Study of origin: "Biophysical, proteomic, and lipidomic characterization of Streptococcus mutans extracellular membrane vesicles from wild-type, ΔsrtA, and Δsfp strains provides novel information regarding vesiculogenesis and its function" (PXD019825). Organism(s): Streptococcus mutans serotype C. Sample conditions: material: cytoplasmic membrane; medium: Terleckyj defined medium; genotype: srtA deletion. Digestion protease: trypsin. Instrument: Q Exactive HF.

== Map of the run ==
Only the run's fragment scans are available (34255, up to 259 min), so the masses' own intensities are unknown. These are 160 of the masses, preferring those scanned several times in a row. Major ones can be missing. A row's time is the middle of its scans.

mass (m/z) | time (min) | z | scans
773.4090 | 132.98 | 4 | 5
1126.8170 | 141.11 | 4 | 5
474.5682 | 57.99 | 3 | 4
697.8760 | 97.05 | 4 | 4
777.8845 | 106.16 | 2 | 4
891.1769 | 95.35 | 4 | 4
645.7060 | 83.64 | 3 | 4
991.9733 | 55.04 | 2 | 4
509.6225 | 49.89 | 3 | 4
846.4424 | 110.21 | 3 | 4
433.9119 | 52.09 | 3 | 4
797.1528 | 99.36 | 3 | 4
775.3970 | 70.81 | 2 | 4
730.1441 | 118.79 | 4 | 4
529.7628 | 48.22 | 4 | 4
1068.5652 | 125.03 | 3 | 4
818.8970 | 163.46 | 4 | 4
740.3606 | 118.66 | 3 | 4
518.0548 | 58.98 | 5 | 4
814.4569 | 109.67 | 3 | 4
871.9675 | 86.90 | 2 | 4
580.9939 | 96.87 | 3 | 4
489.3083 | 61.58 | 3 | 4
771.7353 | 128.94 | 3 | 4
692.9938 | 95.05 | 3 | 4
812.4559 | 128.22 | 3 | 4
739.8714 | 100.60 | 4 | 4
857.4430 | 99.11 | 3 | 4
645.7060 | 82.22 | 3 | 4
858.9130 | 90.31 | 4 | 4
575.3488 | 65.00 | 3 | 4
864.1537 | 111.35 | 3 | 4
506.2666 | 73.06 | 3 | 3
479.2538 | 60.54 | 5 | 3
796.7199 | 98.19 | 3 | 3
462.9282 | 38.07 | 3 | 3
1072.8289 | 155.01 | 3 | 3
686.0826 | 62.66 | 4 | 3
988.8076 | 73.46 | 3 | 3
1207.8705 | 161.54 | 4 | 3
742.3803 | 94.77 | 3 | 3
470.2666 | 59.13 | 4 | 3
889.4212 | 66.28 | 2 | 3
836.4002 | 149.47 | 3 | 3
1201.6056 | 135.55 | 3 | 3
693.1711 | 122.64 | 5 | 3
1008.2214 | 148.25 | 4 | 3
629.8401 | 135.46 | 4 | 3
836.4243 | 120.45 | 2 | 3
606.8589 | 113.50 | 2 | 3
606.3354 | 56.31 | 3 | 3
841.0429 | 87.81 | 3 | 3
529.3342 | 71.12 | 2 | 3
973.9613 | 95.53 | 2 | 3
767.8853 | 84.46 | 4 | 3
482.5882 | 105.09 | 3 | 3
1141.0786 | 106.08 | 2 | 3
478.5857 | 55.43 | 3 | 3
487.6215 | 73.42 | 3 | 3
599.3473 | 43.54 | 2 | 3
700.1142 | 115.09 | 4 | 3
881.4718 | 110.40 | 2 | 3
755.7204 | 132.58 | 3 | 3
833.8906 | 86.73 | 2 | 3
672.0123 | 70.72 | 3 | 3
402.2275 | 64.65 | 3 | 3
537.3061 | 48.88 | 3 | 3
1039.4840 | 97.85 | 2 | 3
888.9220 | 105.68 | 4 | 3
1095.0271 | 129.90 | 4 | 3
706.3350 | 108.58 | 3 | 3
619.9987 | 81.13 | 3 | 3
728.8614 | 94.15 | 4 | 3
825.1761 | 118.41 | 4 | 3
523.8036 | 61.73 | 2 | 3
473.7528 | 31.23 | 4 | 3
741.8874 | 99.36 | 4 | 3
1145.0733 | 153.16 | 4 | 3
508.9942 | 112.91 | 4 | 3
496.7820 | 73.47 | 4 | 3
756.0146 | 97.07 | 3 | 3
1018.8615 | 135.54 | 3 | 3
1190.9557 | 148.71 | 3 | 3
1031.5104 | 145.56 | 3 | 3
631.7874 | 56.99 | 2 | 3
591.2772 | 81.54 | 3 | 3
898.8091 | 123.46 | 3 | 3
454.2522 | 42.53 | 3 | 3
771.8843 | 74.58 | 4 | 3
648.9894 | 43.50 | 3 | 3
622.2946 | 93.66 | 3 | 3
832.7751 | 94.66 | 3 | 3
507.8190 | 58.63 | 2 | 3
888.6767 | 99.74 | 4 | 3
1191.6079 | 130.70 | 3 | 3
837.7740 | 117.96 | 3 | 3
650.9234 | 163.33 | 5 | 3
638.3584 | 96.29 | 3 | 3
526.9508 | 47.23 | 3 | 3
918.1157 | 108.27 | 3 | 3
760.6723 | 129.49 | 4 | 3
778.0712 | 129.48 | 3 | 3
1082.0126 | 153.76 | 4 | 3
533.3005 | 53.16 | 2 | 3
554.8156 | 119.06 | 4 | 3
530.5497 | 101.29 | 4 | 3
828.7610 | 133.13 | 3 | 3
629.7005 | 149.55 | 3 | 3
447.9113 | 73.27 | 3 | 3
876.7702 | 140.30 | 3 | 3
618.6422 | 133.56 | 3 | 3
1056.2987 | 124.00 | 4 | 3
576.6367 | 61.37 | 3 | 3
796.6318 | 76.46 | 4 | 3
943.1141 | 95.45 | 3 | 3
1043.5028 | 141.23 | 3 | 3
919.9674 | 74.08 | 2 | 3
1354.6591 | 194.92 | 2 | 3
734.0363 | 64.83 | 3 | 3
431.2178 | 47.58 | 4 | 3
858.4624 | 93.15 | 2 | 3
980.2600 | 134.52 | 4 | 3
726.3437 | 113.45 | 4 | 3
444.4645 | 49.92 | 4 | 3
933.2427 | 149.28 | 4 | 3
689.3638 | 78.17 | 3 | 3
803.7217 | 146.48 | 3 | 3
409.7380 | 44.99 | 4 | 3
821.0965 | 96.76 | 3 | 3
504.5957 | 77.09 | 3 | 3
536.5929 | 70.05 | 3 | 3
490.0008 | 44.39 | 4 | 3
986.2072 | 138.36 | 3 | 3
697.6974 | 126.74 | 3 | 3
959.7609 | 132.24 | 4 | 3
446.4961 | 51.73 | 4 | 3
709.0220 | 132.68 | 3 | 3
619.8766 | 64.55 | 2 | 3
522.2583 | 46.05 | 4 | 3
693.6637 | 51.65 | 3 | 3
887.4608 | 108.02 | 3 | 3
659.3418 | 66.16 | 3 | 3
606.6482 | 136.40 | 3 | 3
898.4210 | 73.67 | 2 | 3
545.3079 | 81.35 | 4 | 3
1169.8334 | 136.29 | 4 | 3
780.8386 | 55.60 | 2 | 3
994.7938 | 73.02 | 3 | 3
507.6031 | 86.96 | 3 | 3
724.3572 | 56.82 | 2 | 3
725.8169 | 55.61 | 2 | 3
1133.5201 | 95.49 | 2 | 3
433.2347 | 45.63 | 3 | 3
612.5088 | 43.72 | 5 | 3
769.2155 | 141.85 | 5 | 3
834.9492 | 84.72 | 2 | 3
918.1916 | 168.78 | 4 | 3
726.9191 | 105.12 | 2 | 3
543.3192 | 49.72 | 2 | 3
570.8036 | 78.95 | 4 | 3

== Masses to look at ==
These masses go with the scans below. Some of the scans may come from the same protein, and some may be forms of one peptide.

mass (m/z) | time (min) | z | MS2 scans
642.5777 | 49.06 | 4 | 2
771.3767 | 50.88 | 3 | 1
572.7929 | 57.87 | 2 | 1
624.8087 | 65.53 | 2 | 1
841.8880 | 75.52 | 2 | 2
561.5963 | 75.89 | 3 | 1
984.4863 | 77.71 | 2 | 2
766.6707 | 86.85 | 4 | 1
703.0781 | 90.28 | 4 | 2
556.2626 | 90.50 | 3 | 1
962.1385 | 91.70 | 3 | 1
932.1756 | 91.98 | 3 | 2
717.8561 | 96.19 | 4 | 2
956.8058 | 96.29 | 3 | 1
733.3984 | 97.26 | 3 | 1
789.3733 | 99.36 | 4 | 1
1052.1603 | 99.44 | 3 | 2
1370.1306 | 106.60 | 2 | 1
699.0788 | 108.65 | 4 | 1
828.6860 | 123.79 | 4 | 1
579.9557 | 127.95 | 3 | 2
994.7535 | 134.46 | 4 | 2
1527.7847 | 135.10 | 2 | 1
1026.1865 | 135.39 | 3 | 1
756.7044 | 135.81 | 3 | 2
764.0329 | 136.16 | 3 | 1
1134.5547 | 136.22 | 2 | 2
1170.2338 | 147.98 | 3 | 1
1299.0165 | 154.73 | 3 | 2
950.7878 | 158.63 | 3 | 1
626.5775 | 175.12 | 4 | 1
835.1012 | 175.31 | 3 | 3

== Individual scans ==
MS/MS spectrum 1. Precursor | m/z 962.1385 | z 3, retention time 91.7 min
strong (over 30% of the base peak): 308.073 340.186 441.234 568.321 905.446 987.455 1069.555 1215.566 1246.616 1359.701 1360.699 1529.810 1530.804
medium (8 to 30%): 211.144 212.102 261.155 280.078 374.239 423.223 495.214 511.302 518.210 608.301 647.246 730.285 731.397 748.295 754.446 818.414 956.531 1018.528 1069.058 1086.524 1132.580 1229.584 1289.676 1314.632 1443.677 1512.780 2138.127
Sequence: M(ox)C(cam)PIETPEGPNIGLINNLSSYGHLNK
Match confidence: 0.99
Fragment annotation: internal PI 211.144 | internal PN 212.102 | y2+ 261.155 | a2+ 280.078 | b2+ 308.073 | internal PIE 340.186 | y3+ 374.239 | internal PIET 441.234 | y4+ 511.302 | b4+ 518.210 | y5+ 568.321 | internal PEGPNI 608.301 | b5+ 647.246 | b6-H2O+ 730.285 | b6+ 748.295 | y7+ 818.414 | y8+ 905.446 | y9+ 1018.528 | y20++ 1069.058 | y20++ isotope 1069.555 | y10+ 1132.580 | y11-NH3+ 1229.584 | y11+ 1246.616 | y12+ 1359.701 | y12+ isotope 1360.699 | y14-NH3+ 1512.780 | y14+ 1529.810 | y14+ isotope 1530.804

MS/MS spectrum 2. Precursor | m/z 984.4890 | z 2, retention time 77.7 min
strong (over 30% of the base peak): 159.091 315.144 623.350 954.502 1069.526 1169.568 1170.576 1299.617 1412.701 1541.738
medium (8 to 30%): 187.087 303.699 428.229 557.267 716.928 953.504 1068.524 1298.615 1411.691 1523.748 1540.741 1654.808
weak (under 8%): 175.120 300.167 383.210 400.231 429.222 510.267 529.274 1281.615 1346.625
Sequence: GAWLELETDSKDIAYTR
Match confidence: 0.99
Fragment annotation: immonium W 159.091 | y1+ 175.120 | internal WL 300.167 | b3+ 315.144 | a4+ 400.231 | b4+ 428.229 | y4+ 510.267 | a5+ 529.274 | b5+ 557.267 | y5+ 623.350 | y8+ 953.504 | y8+ isotope 954.502 | y9+ 1068.524 | y10+ 1169.568 | y11-NH3+ 1281.615 | y11+ 1298.615 | y12+ 1411.691 | y13+ 1540.741

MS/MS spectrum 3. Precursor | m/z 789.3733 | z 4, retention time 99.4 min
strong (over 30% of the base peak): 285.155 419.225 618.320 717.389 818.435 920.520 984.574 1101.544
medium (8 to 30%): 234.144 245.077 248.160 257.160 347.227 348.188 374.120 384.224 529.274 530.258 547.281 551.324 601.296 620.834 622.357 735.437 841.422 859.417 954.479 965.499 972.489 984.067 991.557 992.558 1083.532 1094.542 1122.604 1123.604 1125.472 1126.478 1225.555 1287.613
Sequence: ETGKVTNEIEWLTADEEDEFTVAQANSK
Match confidence: 0.90
Fragment annotation: y2+ 234.144 | internal DE 245.077 | y3+ 348.188 | internal DEE 374.120 | y4+ 419.225 | y5-H2O+ 529.274 | y5-NH3+ 530.258 | y5+ 547.281 | y6-NH3+ 601.296 | y6+ 618.320 | y7+ 717.389 | y8+ 818.435 | b8+ 859.417 | b9-H2O+ 954.479 | y9+ 965.499 | b9+ 972.489 | b10-H2O+ 1083.532 | y10+ 1094.542 | b10+ 1101.544 | b11+ 1287.613
Likely co-fragmented peptide: NAVVDGDVDNGSVMAGQIAGFVTK/3 at m/z 788.72, with y2+ 248.160 | b3+ 285.155 | y3+ 347.227 | b4+ 384.224 | y6+ 622.357 | y7+ 735.437 | y9+ 920.520 | y10+ 991.557

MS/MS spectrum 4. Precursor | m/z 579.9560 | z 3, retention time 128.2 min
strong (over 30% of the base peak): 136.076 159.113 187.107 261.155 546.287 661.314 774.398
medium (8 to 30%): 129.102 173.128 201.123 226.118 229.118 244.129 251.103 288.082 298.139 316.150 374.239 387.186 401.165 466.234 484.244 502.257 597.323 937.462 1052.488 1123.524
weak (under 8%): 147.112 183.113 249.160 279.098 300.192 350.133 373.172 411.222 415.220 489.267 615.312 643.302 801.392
Sequence: SVIDSIADYLDGDLNK
Match confidence: 0.99
Fragment annotation: y1-H2O+ 129.102 | immonium Y 136.076 | y1+ 147.112 | a2+ 159.113 | internal SI-CO 173.128 | internal SI-H2O 183.113 | b2+ 187.107 | internal SI 201.123 | internal ID 229.118 | y2-NH3+ 244.129 | internal DY-CO 251.103 | y2+ 261.155 | internal DY 279.098 | internal DGD 288.082 | internal IDS-H2O 298.139 | b3+ 300.192 | internal IDS 316.150 | internal ADY 350.133 | y3+ 374.239 | internal DSIA 387.186 | internal LDGD 401.165 | b4+ 415.220 | b5-H2O+ 484.244 | y4+ 489.267 | y5+ 546.287 | b6-H2O+ 597.323 | y6-H2O+ 643.302 | y6+ 661.314 | y7+ 774.398 | b8+ 801.392 | y8+ 937.462 | y9+ 1052.488 | y10+ 1123.524

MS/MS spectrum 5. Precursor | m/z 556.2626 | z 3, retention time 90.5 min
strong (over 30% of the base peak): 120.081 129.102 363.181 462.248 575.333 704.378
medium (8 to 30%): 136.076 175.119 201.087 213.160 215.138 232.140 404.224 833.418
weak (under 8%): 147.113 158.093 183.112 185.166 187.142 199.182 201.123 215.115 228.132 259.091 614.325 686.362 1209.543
Sequence: LNEDGSFAEEIVMGR
Match confidence: 0.99
Fragment annotation: immonium F 120.081 | y1-NH3+ 158.093 | y1+ 175.119 | internal IV-CO 185.166 | internal AE 201.087 | internal IV 213.160 | y2-NH3+ 215.115 | b2+ 228.132 | y2+ 232.140 | internal EE 259.091 | y3+ 363.181 | y4+ 462.248 | y5+ 575.333 | y6-H2O+ 686.362 | y6+ 704.378 | y7+ 833.418

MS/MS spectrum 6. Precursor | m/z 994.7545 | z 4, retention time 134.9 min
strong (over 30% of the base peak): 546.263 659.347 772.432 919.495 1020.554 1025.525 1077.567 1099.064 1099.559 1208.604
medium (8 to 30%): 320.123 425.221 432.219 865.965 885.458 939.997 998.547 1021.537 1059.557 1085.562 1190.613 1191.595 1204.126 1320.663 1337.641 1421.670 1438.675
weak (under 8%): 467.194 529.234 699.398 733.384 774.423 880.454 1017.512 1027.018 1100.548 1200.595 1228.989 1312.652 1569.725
Sequence: LINKETGEIKTQEVFFGDFPLMTEMGTFIINGAER
Match confidence: 0.99
Fragment annotation: internal FGD 320.123 | y4+ 432.219 | internal FFGD 467.194 | y5-NH3+ 529.234 | y5+ 546.263 | y6+ 659.347 | b6+ 699.398 | y7+ 772.432 | b15++ 865.965 | b23+++ 880.454 | b8+ 885.458 | y8+ 919.495 | b9+ 998.547 | y9+ 1020.554 | b18++ 1025.525 | y10-H2O+ 1059.557 | y10+ 1077.567 | b19++ 1099.064 | b19++ isotope 1099.559 | y11-H2O+ 1190.613 | y11-NH3+ 1191.595 | b21++ 1204.126 | y11+ 1208.604 | y12+ 1337.641 | y13-NH3+ 1421.670 | y13+ 1438.675 | y14+ 1569.725

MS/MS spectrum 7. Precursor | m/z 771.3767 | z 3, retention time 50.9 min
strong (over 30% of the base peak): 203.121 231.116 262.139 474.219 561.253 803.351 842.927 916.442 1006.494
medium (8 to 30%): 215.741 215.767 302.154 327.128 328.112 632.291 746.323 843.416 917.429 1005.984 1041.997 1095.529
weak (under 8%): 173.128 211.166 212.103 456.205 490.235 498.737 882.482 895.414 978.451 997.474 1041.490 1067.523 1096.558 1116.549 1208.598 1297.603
Sequence: VMAPNDPDRTVTVIGNASPDDK
Match confidence: 0.99
Fragment annotation: a2+ 203.121 | internal PN 212.103 | b2+ 231.116 | y2+ 262.139 | b3+ 302.154 | internal PND 327.128 | internal DPD 328.112 | y4-H2O+ 456.205 | y4+ 474.219 | b9++ 498.737 | y5+ 561.253 | y6+ 632.291 | y7+ 746.323 | y8+ 803.351 | y16++ 842.927 | y9+ 916.442 | b9-H2O+ 978.451 | y19-NH3++ 997.474 | y19++ 1005.984 | y19++ isotope 1006.494 | y20++ 1041.490 | y11+ 1116.549 | b12+ 1297.603

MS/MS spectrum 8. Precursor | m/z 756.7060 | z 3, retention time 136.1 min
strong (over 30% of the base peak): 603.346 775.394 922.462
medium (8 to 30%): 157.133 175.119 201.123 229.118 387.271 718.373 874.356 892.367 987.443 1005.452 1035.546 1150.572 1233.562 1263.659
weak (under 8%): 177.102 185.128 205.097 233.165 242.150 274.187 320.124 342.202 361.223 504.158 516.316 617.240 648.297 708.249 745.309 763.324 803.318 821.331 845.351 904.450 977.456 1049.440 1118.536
Sequence: ALGFSGDDEIIDIFGDSELVR
Match confidence: 0.99
Fragment annotation: a2+ 157.133 | y1+ 175.119 | internal GF-CO 177.102 | b2+ 185.128 | internal ID-CO 201.123 | internal GF 205.097 | internal ID 229.118 | b3+ 242.150 | y2+ 274.187 | internal FGD 320.124 | internal IID 342.202 | y3+ 387.271 | y4+ 516.316 | y5+ 603.346 | b7+ 648.297 | y6+ 718.373 | b8-H2O+ 745.309 | b8+ 763.324 | y7+ 775.394 | b9-H2O+ 874.356 | b9+ 892.367 | y8-H2O+ 904.450 | y8+ 922.462 | a10+ 977.456 | b10-H2O+ 987.443 | b10+ 1005.452 | y9+ 1035.546 | b11+ 1118.536 | y10+ 1150.572 | b12+ 1233.562 | y11+ 1263.659

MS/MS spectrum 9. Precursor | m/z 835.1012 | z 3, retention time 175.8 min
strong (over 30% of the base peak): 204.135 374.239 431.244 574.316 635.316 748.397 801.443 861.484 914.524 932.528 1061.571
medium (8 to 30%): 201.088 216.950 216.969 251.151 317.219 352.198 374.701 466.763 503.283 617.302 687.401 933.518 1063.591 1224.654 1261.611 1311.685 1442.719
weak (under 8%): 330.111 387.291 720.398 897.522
Sequence: HLTPADILAEMSYFLNLAEGLGK
Match confidence: 0.99
Fragment annotation: internal AE 201.088 | y2+ 204.135 | b2+ 251.151 | y3+ 317.219 | b3+ 352.198 | y4+ 374.239 | b7++ 374.701 | b8++ 431.244 | b9++ 466.763 | y5+ 503.283 | y6+ 574.316 | b6-H2O+ 617.302 | b6+ 635.316 | y7+ 687.401 | b7+ 748.397 | y8+ 801.443 | b8+ 861.484 | y9-NH3+ 897.522 | y9+ 914.524 | b9+ 932.528 | b10+ 1061.571 | y11+ 1224.654 | b12-H2O+ 1261.611 | y12+ 1311.685 | b13+ 1442.719

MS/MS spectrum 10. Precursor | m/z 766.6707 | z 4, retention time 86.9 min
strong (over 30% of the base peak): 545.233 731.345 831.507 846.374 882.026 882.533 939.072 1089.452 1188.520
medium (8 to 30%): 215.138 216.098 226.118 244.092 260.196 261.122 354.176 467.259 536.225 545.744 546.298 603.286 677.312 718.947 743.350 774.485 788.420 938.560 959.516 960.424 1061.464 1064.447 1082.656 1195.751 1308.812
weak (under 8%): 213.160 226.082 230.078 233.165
Sequence: ERMSVQDNEVLTPQQIINIRPVTAAIK
Match confidence: 0.98
Fragment annotation: internal VL 213.160 | internal LT 215.138 | internal QD-CO 216.098 | internal PQ 226.118 | internal QD 244.092 | y2+ 260.196 | internal PQQ 354.176 | internal PQQI 467.259 | b9-H2O++ 536.225 | b9++ 545.233 | b5+ 603.286 | y13++ 718.947 | b6+ 731.345 | y15++ 831.507 | b7+ 846.374 | y16++ 882.026 | y16++ isotope 882.533 | y17++ 938.560 | b8+ 960.424 | a9+ 1061.464 | y10+ 1082.656 | b9+ 1089.452 | b10+ 1188.520 | y11+ 1195.751 | y12+ 1308.812

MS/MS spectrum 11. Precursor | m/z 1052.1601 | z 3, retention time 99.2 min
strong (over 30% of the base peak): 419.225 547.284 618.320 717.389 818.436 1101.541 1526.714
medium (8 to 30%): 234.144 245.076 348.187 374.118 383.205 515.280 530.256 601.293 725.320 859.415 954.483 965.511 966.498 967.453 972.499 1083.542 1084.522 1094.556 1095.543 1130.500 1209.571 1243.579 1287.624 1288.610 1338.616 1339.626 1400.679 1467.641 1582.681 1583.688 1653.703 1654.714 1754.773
The same neutral mass as scan 3, in a different charge state and at about the same time. Recurring here: scan 3's y3+, y4+, y5+, y6+, y7+, y8+, y9+ and y10+.
Sequence: ETGKVTNEIEWLTADEEDEFTVAQANSK
Match confidence: 0.99
Fragment annotation: y2+ 234.144 | internal DE 245.076 | y3+ 348.187 | internal DEE 374.118 | y4+ 419.225 | b5+ 515.280 | y5-NH3+ 530.256 | y5+ 547.284 | y6-NH3+ 601.293 | y6+ 618.320 | y7+ 717.389 | y13-H2O++ 725.320 | y8+ 818.436 | b8+ 859.415 | b9-H2O+ 954.483 | y9+ 965.511 | b9+ 972.499 | b10-NH3+ 1084.522 | y10+ 1094.556 | b10+ 1101.541 | y11+ 1209.571 | b11+ 1287.624 | y12+ 1338.616 | y12+ isotope 1339.626 | y14+ 1582.681 | y14+ isotope 1583.688 | y16+ 1754.773

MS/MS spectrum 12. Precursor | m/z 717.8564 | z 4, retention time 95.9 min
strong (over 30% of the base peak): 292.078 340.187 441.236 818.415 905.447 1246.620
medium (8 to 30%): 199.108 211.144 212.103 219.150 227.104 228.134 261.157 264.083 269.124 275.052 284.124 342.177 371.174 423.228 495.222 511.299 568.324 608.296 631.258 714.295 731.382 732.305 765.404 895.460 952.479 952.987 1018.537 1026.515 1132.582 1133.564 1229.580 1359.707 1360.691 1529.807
Relative to scan 1, the neutral mass is about 16.00 Da lighter. The peaks in common include that scan's y5+, y7+, y8+, y9+, y10+, y11+, y12+ and y14+. Moved by the same mass: that scan's b2+ to 292.078, b5+ to 631.258, b6+ to 732.305.
Sequence: MC(cam)PIETPEGPNIGLINNLSSYGHLNK
Match confidence: 0.99
Fragment annotation: internal TP 199.108 | internal PI 211.144 | internal PN 212.103 | internal PE 227.104 | internal NI 228.134 | y2+ 261.157 | a2+ 264.083 | internal GPN 269.124 | internal PEG 284.124 | b2+ 292.078 | y9+++ 340.187 | internal INN 342.177 | internal C(cam)PI 371.174 | internal PIET 441.236 | internal PEGPN 495.222 | y4+ 511.299 | y5+ 568.324 | b5+ 631.258 | b6-H2O+ 714.295 | y6+ 731.382 | b6+ 732.305 | y14++ 765.404 | y7+ 818.415 | y8+ 905.447 | y9+ 1018.537 | y10+ 1132.582 | y11-NH3+ 1229.580 | y11+ 1246.620 | y12+ 1359.707 | y14+ 1529.807

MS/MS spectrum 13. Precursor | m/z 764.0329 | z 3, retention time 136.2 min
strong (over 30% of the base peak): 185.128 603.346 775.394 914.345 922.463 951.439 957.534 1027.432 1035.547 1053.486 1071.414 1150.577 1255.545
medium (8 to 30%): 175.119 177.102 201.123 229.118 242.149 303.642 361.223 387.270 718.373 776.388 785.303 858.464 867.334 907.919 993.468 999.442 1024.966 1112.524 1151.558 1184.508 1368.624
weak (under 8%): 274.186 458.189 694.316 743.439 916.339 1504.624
Relative to scan 8, the neutral mass is about 21.98 Da heavier. The peaks in common include that scan's y2+, y3+, y5+, y6+, y7+, y8+, y9+ and y10+. Shifted by that mass: that scan's b8+ to 785.303, b9+ to 914.345, b10+ to 1027.432, b12+ to 1255.545.
Sequence: ALGFSGDDEIIDIFGDSELVR and a sodium ion in place of a proton (+21.982 Da), position not fixed by the fragments
Match confidence: 0.90
Fragment annotation: y1+ 175.119 | b2+ 185.128 | internal ID-CO 201.123 | internal ID 229.118 | b3+ 242.149 | y2+ 274.186 | y3+ 387.270 | y5+ 603.346 | y6+ 718.373 | y7+ 775.394 | b8+ 785.303 | y16++ 907.919 | b9+ 914.345 | y8+ 922.463 | y17++ 951.439 | a10+ 999.442 | y18++ 1024.966 | b10+ 1027.432 | y9+ 1035.547 | y19++ 1053.486 | y10+ 1150.577 | b12+ 1255.545 | b13+ 1368.624

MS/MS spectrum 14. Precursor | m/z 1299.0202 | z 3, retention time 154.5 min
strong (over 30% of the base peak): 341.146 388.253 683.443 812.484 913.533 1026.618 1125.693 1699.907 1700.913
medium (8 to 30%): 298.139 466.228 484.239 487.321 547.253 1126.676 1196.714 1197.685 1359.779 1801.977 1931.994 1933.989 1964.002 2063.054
Sequence: SVIDSIADYLDGDLNKIVYTPNEYAVLTEPVVLQK
Match confidence: 0.90
Fragment annotation: internal PNE 341.146 | y3+ 388.253 | b5-H2O+ 484.239 | y4+ 487.321 | y6+ 683.443 | y7+ 812.484 | y8+ 913.533 | y9+ 1026.618 | y10+ 1125.693 | y11+ 1196.714 | y12+ 1359.779 | y15+ 1699.907 | y15+ isotope 1700.913 | b18+ 1931.994 | y17+ 1964.002

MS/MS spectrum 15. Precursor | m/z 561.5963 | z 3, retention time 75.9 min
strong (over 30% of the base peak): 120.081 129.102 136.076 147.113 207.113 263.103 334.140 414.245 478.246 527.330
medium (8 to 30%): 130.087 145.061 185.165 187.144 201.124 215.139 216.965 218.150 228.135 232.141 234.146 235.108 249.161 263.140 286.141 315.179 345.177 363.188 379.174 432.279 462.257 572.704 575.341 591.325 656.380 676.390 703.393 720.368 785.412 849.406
Compared with scan 5, this peptide measures about 16.00 Da heavier. Shared peaks include that scan's b2+ and y2+. Moved by the same mass: that scan's y3+ to 379.174, y4+ to 478.246, y5+ to 591.325, y6+ to 720.368, y7+ to 849.406.
Sequence: LNEDGSFAEEIVM(ox)GR
Match confidence: 0.99
Fragment annotation: immonium F 120.081 | b2+ 228.135 | y2+ 232.141 | y3-CH4SO+ 315.179 | y3+ 379.174 | y4-CH4SO+ 414.245 | y4+ 478.246 | y5-CH4SO+ 527.330 | y5+ 591.325 | y6+ 720.368 | y7-CH4SO+ 785.412 | y7+ 849.406

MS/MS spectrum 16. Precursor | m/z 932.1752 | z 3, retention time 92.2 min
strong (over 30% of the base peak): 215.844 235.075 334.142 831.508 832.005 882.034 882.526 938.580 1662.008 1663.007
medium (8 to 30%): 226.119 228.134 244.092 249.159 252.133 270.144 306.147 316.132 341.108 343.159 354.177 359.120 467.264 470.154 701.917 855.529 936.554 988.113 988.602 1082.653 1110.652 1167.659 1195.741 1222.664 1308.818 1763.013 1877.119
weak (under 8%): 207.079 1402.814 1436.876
Against scan 10, this peptide measures about 269.15 Da lighter. Shared peaks include that scan's y10+, y11+, y12+, y15++, y16++ and y17++. Moved by the same mass: scan 10's b5+ to 334.142 (b3+ here).
Sequence: M(ox)SVQDNEVLTPQQIINIRPVTAAIK
Match confidence: 0.90
Fragment annotation: a2+ 207.079 | internal PQ 226.119 | internal VQ 228.134 | b2+ 235.075 | internal QD 244.092 | b3-CH4SO+ 270.144 | a3+ 306.147 | b3-H2O+ 316.132 | b3+ 334.142 | internal DNE-H2O 341.108 | internal VQD 343.159 | internal PQQ 354.177 | internal DNE 359.120 | y15++ 831.508 | y15++ isotope 832.005 | y8+ 855.529 | y16++ 882.034 | y17++ 938.580 | y18++ 988.113 | y10+ 1082.653 | y11+ 1195.741 | y22-NH3++ 1222.664 | y12+ 1308.818 | y13+ 1436.876 | y15+ 1662.008 | y15+ isotope 1663.007

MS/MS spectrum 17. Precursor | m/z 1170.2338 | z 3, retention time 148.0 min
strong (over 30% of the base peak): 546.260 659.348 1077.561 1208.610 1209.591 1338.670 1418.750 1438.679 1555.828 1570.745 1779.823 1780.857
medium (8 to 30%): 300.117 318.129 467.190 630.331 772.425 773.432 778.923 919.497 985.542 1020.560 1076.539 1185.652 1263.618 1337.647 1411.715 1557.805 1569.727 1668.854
Sequence: ETGEIKTQEVFFGDFPLMTEMGTFIINGAER as its M+1 isotope
Match confidence: 0.85
Alternative assignments: something else (0.15)
Fragment annotation: internal FFGD 467.190 | y5+ 546.260 | y6+ 659.348 | y7+ 772.425 | y7+ isotope 773.432 | y8+ 919.497 | y9+ 1020.560 | y10+ 1077.561 | y11+ 1208.610 | y12+ 1337.647 | y13+ 1438.679 | y14+ 1569.727

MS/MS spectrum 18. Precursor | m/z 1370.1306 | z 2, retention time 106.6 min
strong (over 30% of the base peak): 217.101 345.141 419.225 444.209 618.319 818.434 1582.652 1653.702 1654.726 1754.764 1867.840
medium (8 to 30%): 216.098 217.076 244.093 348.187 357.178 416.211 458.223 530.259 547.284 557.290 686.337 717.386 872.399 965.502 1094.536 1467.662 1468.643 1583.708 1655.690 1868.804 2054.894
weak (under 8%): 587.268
Compared with scan 11, this peptide measures about 415.21 Da lighter. The peaks in common include scan 11's y4+, y5+, y6+, y7+, y8+, y9+, y10+ and y16+. Moved by the same mass: that scan's b8+ to 444.209 (b4+ here), b9+ to 557.290 (b5+ here), b10+ to 686.337 (b6+ here), b11+ to 872.399 (b7+ here).
Sequence: VTNEIEWLTADEEDEFTVAQANSK
Match confidence: 0.99
Fragment annotation: internal TN 216.098 | internal NE 244.093 | internal TNE 345.141 | y3+ 348.187 | internal NEI 357.178 | a4+ 416.211 | y4+ 419.225 | b4+ 444.209 | internal TNEI 458.223 | y5-NH3+ 530.259 | y5+ 547.284 | b5+ 557.290 | y6+ 618.319 | b6+ 686.337 | y7+ 717.386 | y8+ 818.434 | b7+ 872.399 | y9+ 965.502 | y10+ 1094.536 | y13+ 1467.662 | y15+ 1653.702 | y16+ 1754.764 | y17+ 1867.840

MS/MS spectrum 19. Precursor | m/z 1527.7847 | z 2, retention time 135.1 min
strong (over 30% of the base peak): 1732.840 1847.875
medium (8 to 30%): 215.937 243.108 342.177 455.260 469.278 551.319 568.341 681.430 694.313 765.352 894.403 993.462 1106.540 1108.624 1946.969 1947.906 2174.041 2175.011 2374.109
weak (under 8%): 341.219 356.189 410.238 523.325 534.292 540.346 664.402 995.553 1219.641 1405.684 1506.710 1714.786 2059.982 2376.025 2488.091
Sequence: LLNQVIAENLVDPETGEILVEAGTEMTR
Match confidence: 0.99
Fragment annotation: internal NQ 243.108 | b3+ 341.219 | internal NQV 342.177 | internal LNQ 356.189 | internal LNQV 455.260 | b4+ 469.278 | a5+ 540.346 | b5-NH3+ 551.319 | b5+ 568.341 | b6-NH3+ 664.402 | b6+ 681.430 | y6+ 694.313 | y7+ 765.352 | y8+ 894.403 | y9+ 993.462 | b9+ 995.553 | y10+ 1106.540 | b10+ 1108.624 | y11+ 1219.641 | y13+ 1405.684 | y16+ 1732.840 | y17+ 1847.875 | y18+ 1946.969 | y19+ 2059.982 | y20+ 2174.041 | y22+ 2374.109

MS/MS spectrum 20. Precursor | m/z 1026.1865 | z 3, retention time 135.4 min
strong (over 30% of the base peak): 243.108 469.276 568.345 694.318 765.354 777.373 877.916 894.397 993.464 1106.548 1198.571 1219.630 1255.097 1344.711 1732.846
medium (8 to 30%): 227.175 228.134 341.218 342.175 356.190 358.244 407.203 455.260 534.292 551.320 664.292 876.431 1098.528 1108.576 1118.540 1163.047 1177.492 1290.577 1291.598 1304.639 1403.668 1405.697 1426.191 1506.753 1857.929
Against scan 19, this peptide measures about 21.98 Da heavier. Shared peaks include scan 19's y6+, y7+, y8+, y9+, y10+, y11+, y13+ and y16+.
Sequence: LLNQVIAENLVDPETGEILVEAGTEMTR with a sodium ion in place of a proton (+21.982 Da); the site is not settled
Match confidence: 0.90
Fragment annotation: b2+ 227.175 | internal LN 228.134 | internal NQ 243.108 | b3+ 341.218 | internal NQV 342.175 | internal LNQ 356.190 | y3+ 407.203 | internal LNQV 455.260 | b4+ 469.276 | b5-NH3+ 551.320 | b5+ 568.345 | y6+ 694.318 | y7+ 765.354 | y8+ 894.397 | y9+ 993.464 | y20++ 1098.528 | y10+ 1106.548 | y21++ 1163.047 | y22++ 1198.571 | y11+ 1219.630 | y23++ 1255.097 | y24++ 1304.639 | b12+ 1344.711 | y13+ 1405.697 | y14+ 1506.753 | y16+ 1732.846 | b17+ 1857.929

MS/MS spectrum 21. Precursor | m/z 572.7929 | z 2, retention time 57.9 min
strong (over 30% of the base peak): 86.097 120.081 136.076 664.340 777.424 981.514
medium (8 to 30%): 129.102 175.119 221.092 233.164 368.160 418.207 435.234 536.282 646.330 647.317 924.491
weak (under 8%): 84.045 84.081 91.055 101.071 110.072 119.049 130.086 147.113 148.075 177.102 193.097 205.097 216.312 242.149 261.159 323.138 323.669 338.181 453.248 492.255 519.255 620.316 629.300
Sequence: YGFIQTPYR
Match confidence: 0.99
Fragment annotation: immonium Q-NH3 84.045 | immonium L/I 86.097 | immonium Q 101.071 | immonium F 120.081 | immonium Y 136.076 | y1+ 175.119 | internal GF-CO 177.102 | a2+ 193.097 | internal GF 205.097 | b2+ 221.092 | internal FI-CO 233.164 | internal IQ 242.149 | internal FI 261.159 | y5-H2O++ 323.669 | y2+ 338.181 | b3+ 368.160 | y3-NH3+ 418.207 | y3+ 435.234 | y4-NH3+ 519.255 | y4+ 536.282 | y5-H2O+ 646.330 | y5-NH3+ 647.317 | y5+ 664.340 | y6+ 777.424 | y7+ 924.491 | y8+ 981.514

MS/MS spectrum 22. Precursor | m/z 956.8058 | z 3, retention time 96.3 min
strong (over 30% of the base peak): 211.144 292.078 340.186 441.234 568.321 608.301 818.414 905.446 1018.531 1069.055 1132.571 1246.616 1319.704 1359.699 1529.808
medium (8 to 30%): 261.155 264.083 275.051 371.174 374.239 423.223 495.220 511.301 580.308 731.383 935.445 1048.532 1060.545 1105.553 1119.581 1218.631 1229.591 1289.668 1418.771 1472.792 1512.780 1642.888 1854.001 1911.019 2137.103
Same neutral mass as scan 12, in a different charge state and at about the same time. Recurring here: scan 12's y6+, y7+, y8+, y9+, y10+, y11+, y12+ and y14+.
Sequence: MC(cam)PIETPEGPNIGLINNLSSYGHLNK
Match confidence: 0.99
Fragment annotation: internal PI 211.144 | y2+ 261.155 | a2+ 264.083 | b2+ 292.078 | internal PIE 340.186 | internal C(cam)PI 371.174 | y3+ 374.239 | internal PIET 441.234 | internal PEGPN 495.220 | y4+ 511.301 | y5+ 568.321 | internal PEGPNI 608.301 | y6+ 731.383 | y7+ 818.414 | y8+ 905.446 | y9+ 1018.531 | y20-NH3++ 1060.545 | y20++ 1069.055 | y21++ 1119.581 | y10+ 1132.571 | y11-NH3+ 1229.591 | y11+ 1246.616 | y12+ 1359.699 | y13+ 1472.792 | y14-NH3+ 1512.780 | y14+ 1529.808 | y15+ 1642.888 | y17+ 1854.001 | y18+ 1911.019 | y20+ 2137.103

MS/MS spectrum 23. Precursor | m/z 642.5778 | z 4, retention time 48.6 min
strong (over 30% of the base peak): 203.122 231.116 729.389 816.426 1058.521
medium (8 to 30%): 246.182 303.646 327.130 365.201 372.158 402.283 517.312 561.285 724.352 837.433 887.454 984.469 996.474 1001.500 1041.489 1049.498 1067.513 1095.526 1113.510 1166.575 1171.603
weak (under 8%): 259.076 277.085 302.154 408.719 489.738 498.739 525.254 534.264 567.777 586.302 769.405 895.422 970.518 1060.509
Against scan 7, the neutral mass is about 255.17 Da heavier. Recurring here: scan 7's b2+, b3+ and b9++. Shifted by that mass: that scan's y2+ to 517.312 (y4+ here), y4+ to 729.389 (y6+ here), y5+ to 816.426 (y7+ here), y6+ to 887.454 (y8+ here), y7+ to 1001.500 (y9+ here).
Sequence: VMAPNDPDRTVTVIGNASPDDKVR
Match confidence: 0.99
Fragment annotation: a2+ 203.122 | b2+ 231.116 | b3+ 302.154 | internal PND 327.130 | y6++ 365.201 | y3+ 402.283 | y7++ 408.719 | b9++ 498.739 | y4+ 517.312 | y11++ 586.302 | y6+ 729.389 | y7+ 816.426 | y8+ 887.454 | y18++ 970.518 | y9-NH3+ 984.469 | b9+ 996.474 | y9+ 1001.500 | y10-NH3+ 1041.489 | y10+ 1058.521 | y11+ 1171.603

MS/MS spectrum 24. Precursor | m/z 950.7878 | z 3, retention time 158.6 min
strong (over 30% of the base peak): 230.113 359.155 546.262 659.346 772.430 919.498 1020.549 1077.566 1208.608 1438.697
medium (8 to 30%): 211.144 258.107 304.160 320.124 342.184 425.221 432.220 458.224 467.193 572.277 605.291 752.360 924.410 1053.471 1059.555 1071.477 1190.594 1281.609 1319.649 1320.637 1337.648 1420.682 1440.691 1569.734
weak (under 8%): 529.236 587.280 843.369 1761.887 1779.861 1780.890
Against scan 6, this peptide measures about 1125.65 Da lighter. The peaks in common include that scan's y7+, y8+, y9+, y10+, y11+, y12+, y13+ and y14+.
Sequence: TQEVFFGDFPLMTEMGTFIINGAER
Match confidence: 0.99
Fragment annotation: internal PL 211.144 | b2+ 230.113 | internal QE 258.107 | y2+ 304.160 | internal FGD 320.124 | internal PLM 342.184 | b3+ 359.155 | y4+ 432.220 | b4+ 458.224 | internal FFGD 467.193 | y5-NH3+ 529.236 | y5+ 546.262 | internal PLMTE 572.277 | b5-H2O+ 587.280 | b5+ 605.291 | y6+ 659.346 | b6+ 752.360 | y7+ 772.430 | y8+ 919.498 | b8+ 924.410 | y9+ 1020.549 | b9-H2O+ 1053.471 | y10-H2O+ 1059.555 | b9+ 1071.477 | y10+ 1077.566 | y11-H2O+ 1190.594 | y11+ 1208.608 | b11+ 1281.609 | y12-H2O+ 1319.649 | y12+ 1337.648 | y13-H2O+ 1420.682 | y13+ 1438.697 | y14+ 1569.734 | y16+ 1779.861

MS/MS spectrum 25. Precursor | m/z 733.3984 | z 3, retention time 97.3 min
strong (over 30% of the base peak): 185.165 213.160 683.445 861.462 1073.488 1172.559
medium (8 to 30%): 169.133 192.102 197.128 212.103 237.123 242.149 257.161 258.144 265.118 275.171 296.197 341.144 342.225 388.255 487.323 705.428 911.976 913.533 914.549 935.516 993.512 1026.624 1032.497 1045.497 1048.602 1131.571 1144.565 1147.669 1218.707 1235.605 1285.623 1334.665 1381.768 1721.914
Sequence: no peptide assigned

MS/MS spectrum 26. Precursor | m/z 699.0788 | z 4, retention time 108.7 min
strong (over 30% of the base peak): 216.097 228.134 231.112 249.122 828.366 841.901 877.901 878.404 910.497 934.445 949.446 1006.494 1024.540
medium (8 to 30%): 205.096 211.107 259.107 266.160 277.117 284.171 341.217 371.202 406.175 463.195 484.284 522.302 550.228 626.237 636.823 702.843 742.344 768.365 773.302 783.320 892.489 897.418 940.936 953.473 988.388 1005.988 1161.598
Sequence: EFFGSSQLSQFMDQHNPLSELSHK
Match confidence: 0.99
Fragment annotation: internal FG 205.096 | internal SQ 216.097 | a2+ 249.122 | b2-H2O+ 259.107 | y2-H2O+ 266.160 | b2+ 277.117 | y2+ 284.171 | y3+ 371.202 | b3-H2O+ 406.175 | b4-H2O+ 463.195 | y4+ 484.284 | b5-H2O+ 550.228 | y11-NH3++ 636.823 | y12++ 702.843 | y13++ 768.365 | y14++ 841.901 | b8-H2O+ 878.404 | y8-H2O+ 892.489 | y15-NH3++ 897.418 | y8+ 910.497 | y16-NH3++ 940.936 | y16++ 949.446 | y17++ 1005.988 | y17++ isotope 1006.494 | y9+ 1024.540 | y10+ 1161.598

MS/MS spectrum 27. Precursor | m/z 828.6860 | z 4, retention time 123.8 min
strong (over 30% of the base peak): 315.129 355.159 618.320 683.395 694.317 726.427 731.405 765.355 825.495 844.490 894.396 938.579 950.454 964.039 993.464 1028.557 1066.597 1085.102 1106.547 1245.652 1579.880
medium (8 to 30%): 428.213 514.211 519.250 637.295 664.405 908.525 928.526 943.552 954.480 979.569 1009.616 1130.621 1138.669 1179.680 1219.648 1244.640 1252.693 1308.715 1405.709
Against scan 19, the neutral mass is about 257.16 Da heavier. Recurring here: that scan's y6+, y7+, y8+, y9+, y10+, y11+ and y13+. Moved by the same mass: scan 19's b4+ to 726.427 (b6+ here), b5+ to 825.495 (b7+ here), b6+ to 938.579 (b8+ here), b9+ to 1252.693 (b11+ here).
Sequence: TRLLNQVIAENLVDPETGEILVEAGTEMTR
Match confidence: 0.99
Fragment annotation: internal AEN 315.129 | internal IAEN 428.213 | internal PETGE 514.211 | y5+ 637.295 | b12++ 683.395 | y6+ 694.317 | b6+ 726.427 | y7+ 765.355 | b7+ 825.495 | y8+ 894.396 | b8+ 938.579 | y9+ 993.464 | b9+ 1009.616 | y10+ 1106.547 | b10+ 1138.669 | y11+ 1219.648 | b11+ 1252.693 | y13+ 1405.709 | b14+ 1579.880
Likely co-fragmented peptide: VSANGKEYTPQEISAMILQYLK/3 at m/z 828.44, with y5+ 664.405 | y7+ 908.525 | b9+ 950.454 | y8+ 979.569 | y9+ 1066.597 | y10+ 1179.680 | y11+ 1308.715

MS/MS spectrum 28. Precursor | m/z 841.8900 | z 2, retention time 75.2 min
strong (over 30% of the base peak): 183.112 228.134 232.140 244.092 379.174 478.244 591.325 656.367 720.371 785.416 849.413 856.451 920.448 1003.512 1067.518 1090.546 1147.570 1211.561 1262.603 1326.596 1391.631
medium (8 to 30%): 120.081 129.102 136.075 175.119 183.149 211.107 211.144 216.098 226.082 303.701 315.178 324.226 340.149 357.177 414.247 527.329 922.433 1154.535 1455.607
Same neutral mass as scan 15, at another charge. Shared peaks include scan 15's b2+, y2+, y3+, y4+, y5+, y6+ and y7+.
Sequence: LNEDGSFAEEIVM(ox)GR
Match confidence: 0.99
Fragment annotation: immonium F 120.081 | y1+ 175.119 | b2-NH3+ 211.107 | internal NE-CO 216.098 | internal NE-H2O 226.082 | b2+ 228.134 | y2+ 232.140 | internal NE 244.092 | y3-CH4SO+ 315.178 | b3-NH3+ 340.149 | b3+ 357.177 | y3+ 379.174 | y4-CH4SO+ 414.247 | y4+ 478.244 | y5-CH4SO+ 527.329 | y5+ 591.325 | y6-CH4SO+ 656.367 | y6+ 720.371 | y7-CH4SO+ 785.416 | y7+ 849.413 | y8-CH4SO+ 856.451 | y8+ 920.448 | y9-CH4SO+ 1003.512 | y9+ 1067.518 | y10-CH4SO+ 1090.546 | y11-CH4SO+ 1147.570 | y10+ 1154.535 | y11+ 1211.561 | y12-CH4SO+ 1262.603 | y12+ 1326.596

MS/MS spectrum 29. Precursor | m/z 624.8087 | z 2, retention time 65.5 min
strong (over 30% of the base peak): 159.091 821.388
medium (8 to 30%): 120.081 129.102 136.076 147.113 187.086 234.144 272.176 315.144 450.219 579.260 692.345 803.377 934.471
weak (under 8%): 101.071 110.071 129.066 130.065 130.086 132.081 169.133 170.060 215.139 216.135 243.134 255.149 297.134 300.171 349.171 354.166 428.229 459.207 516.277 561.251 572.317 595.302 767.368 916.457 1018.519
Compared with scan 2, this peptide measures about 719.36 Da lighter. Recurring here: that scan's b3+ and b4+. Shifted by that mass: that scan's y8+ to 234.144 (y2+ here), y9+ to 349.171 (y3+ here), y10+ to 450.219 (y4+ here), y11+ to 579.260 (y5+ here), y12+ to 692.345 (y6+ here).
Sequence: GAWLELETDSK
Match confidence: 0.99
Fragment annotation: a2+ 101.071 | b2+ 129.066 | y1-H2O+ 129.102 | y1-NH3+ 130.086 | y1+ 147.113 | immonium W 159.091 | internal LE-CO 215.139 | y2-H2O+ 216.135 | y2+ 234.144 | internal LE 243.134 | internal WL-CO 272.176 | b3-H2O+ 297.134 | internal WL 300.171 | b3+ 315.144 | y3+ 349.171 | b4+ 428.229 | y4+ 450.219 | internal LETD 459.207 | y5-H2O+ 561.251 | y5+ 579.260 | y6+ 692.345 | y7-H2O+ 803.377 | y7+ 821.388 | y8-H2O+ 916.457 | y8+ 934.471

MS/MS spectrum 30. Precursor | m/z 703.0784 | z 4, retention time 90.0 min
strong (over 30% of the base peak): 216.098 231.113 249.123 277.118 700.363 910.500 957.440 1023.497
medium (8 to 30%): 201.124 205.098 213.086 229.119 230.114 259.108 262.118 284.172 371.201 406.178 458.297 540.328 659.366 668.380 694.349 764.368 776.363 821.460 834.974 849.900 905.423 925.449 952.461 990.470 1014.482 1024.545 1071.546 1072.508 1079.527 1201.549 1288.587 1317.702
Against scan 26, this peptide measures about 16.00 Da heavier. Shared peaks include scan 26's b2+, y2+, y3+, y8+ and y9+. Moved by the same mass, divided by the ion's charge: scan 26's y13++ to 776.363, y14++ to 849.900, y16++ to 957.440.
Sequence: EFFGSSQLSQFM(ox)DQHNPLSELSHK
Match confidence: 0.90
Fragment annotation: internal LS 201.124 | internal FG 205.098 | internal SQ 216.098 | a2+ 249.123 | b2-H2O+ 259.108 | b2+ 277.118 | y2+ 284.172 | y3+ 371.201 | b3-H2O+ 406.178 | y6+ 700.363 | y13++ 776.363 | y14++ 849.900 | y15-NH3++ 905.423 | y8+ 910.500 | y16-CH4SO++ 925.449 | y16++ 957.440 | y9+ 1024.545

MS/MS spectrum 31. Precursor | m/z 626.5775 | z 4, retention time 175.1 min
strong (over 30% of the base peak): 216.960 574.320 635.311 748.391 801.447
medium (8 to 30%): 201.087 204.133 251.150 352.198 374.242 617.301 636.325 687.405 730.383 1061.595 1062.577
Same neutral mass as scan 9, in a different charge state. Recurring here: that scan's b3+, b6+, b7+, y2+, y4+, y6+, y7+ and y8+.
Sequence: HLTPADILAEMSYFLNLAEGLGK
Match confidence: 0.90
Fragment annotation: internal AE 201.087 | y2+ 204.133 | b2+ 251.150 | b3+ 352.198 | y4+ 374.242 | y6+ 574.320 | b6-H2O+ 617.301 | b6+ 635.311 | y7+ 687.405 | b7-H2O+ 730.383 | b7+ 748.391 | y8+ 801.447 | y10+ 1061.595

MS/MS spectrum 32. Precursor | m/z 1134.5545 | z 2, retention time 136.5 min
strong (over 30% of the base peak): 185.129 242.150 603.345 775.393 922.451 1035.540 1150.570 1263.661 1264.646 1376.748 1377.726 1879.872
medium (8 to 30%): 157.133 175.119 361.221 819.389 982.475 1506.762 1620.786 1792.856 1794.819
The same neutral mass as scan 8, in a different charge state and at about the same time. The peaks in common include that scan's b3+, y1+, y5+, y7+, y8+, y9+, y10+ and y11+.
Sequence: ALGFSGDDEIIDIFGDSELVR
Match confidence: 0.99
Fragment annotation: a2+ 157.133 | y1+ 175.119 | b2+ 185.129 | b3+ 242.150 | y5+ 603.345 | y7+ 775.393 | y8+ 922.451 | y9+ 1035.540 | y10+ 1150.570 | y11+ 1263.661 | y12+ 1376.748 | y14+ 1620.786 | y16+ 1792.856 | y17+ 1879.872

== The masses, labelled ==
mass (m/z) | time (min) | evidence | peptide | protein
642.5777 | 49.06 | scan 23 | VMAPNDPDRTVTVIGNASPDDKVR | rpoB
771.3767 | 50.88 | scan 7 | VMAPNDPDRTVTVIGNASPDDK | rpoB
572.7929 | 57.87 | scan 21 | YGFIQTPYR | rpoB
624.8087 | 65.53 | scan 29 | GAWLELETDSK | rpoB
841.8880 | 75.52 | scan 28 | LNEDGSFAEEIVM(ox)GR | rpoB
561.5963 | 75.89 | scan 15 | LNEDGSFAEEIVM(ox)GR | rpoB
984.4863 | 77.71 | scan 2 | GAWLELETDSKDIAYTR | rpoB
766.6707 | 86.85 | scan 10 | ERMSVQDNEVLTPQQIINIRPVTAAIK | rpoB
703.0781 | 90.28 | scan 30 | EFFGSSQLSQFM(ox)DQHNPLSELSHK | rpoB
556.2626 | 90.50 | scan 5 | LNEDGSFAEEIVMGR | rpoB
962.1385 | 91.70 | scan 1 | M(ox)C(cam)PIETPEGPNIGLINNLSSYGHLNK | rpoB
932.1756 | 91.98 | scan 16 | M(ox)SVQDNEVLTPQQIINIRPVTAAIK | rpoB
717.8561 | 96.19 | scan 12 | MC(cam)PIETPEGPNIGLINNLSSYGHLNK | rpoB
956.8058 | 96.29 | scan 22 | MC(cam)PIETPEGPNIGLINNLSSYGHLNK | rpoB
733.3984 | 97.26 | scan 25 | not assigned | -
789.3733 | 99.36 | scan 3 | ETGKVTNEIEWLTADEEDEFTVAQANSK | rpoB
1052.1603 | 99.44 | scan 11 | ETGKVTNEIEWLTADEEDEFTVAQANSK | rpoB
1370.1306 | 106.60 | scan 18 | VTNEIEWLTADEEDEFTVAQANSK | rpoB
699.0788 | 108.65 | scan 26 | EFFGSSQLSQFMDQHNPLSELSHK | rpoB
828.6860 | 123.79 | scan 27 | TRLLNQVIAENLVDPETGEILVEAGTEMTR | rpoB
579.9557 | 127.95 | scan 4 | SVIDSIADYLDGDLNK | rpoB
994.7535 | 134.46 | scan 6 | LINKETGEIKTQEVFFGDFPLMTEMGTFIINGAER | rpoB
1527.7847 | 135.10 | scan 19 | LLNQVIAENLVDPETGEILVEAGTEMTR | rpoB
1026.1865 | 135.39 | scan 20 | LLNQVIAENLVDPETGEILVEAGTEMTR with a sodium ion in place of a proton (+21.982 Da); the site is not settled | rpoB
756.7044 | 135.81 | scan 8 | ALGFSGDDEIIDIFGDSELVR | rpoB
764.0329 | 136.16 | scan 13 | ALGFSGDDEIIDIFGDSELVR with a sodium ion in place of a proton (+21.982 Da); the site is not settled | rpoB
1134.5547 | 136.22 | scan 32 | ALGFSGDDEIIDIFGDSELVR | rpoB
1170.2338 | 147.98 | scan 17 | ETGEIKTQEVFFGDFPLMTEMGTFIINGAER as its M+1 isotope | rpoB
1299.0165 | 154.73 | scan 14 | SVIDSIADYLDGDLNKIVYTPNEYAVLTEPVVLQK | rpoB
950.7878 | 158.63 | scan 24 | TQEVFFGDFPLMTEMGTFIINGAER | rpoB
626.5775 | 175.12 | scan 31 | HLTPADILAEMSYFLNLAEGLGK | rpoB
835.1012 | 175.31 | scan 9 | HLTPADILAEMSYFLNLAEGLGK | rpoB

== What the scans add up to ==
- Scans 1, 2, 3, 4, 5, 6, 7, 8, 9, 10, 11, 12, 13, 14, 15, 16, 17, 18, 19, 20, 21, 22, 23, 24, 26, 27, 28, 29, 30, 31 and 32: 21 peptides of DNA-directed RNA polymerase subunit beta (rpoB, Q8DS46). These scans cover residues 98-132, 167-183, 198-218, 288-352, 355-401, 437-487, 518-552 and 557-599 of its 1187 residues.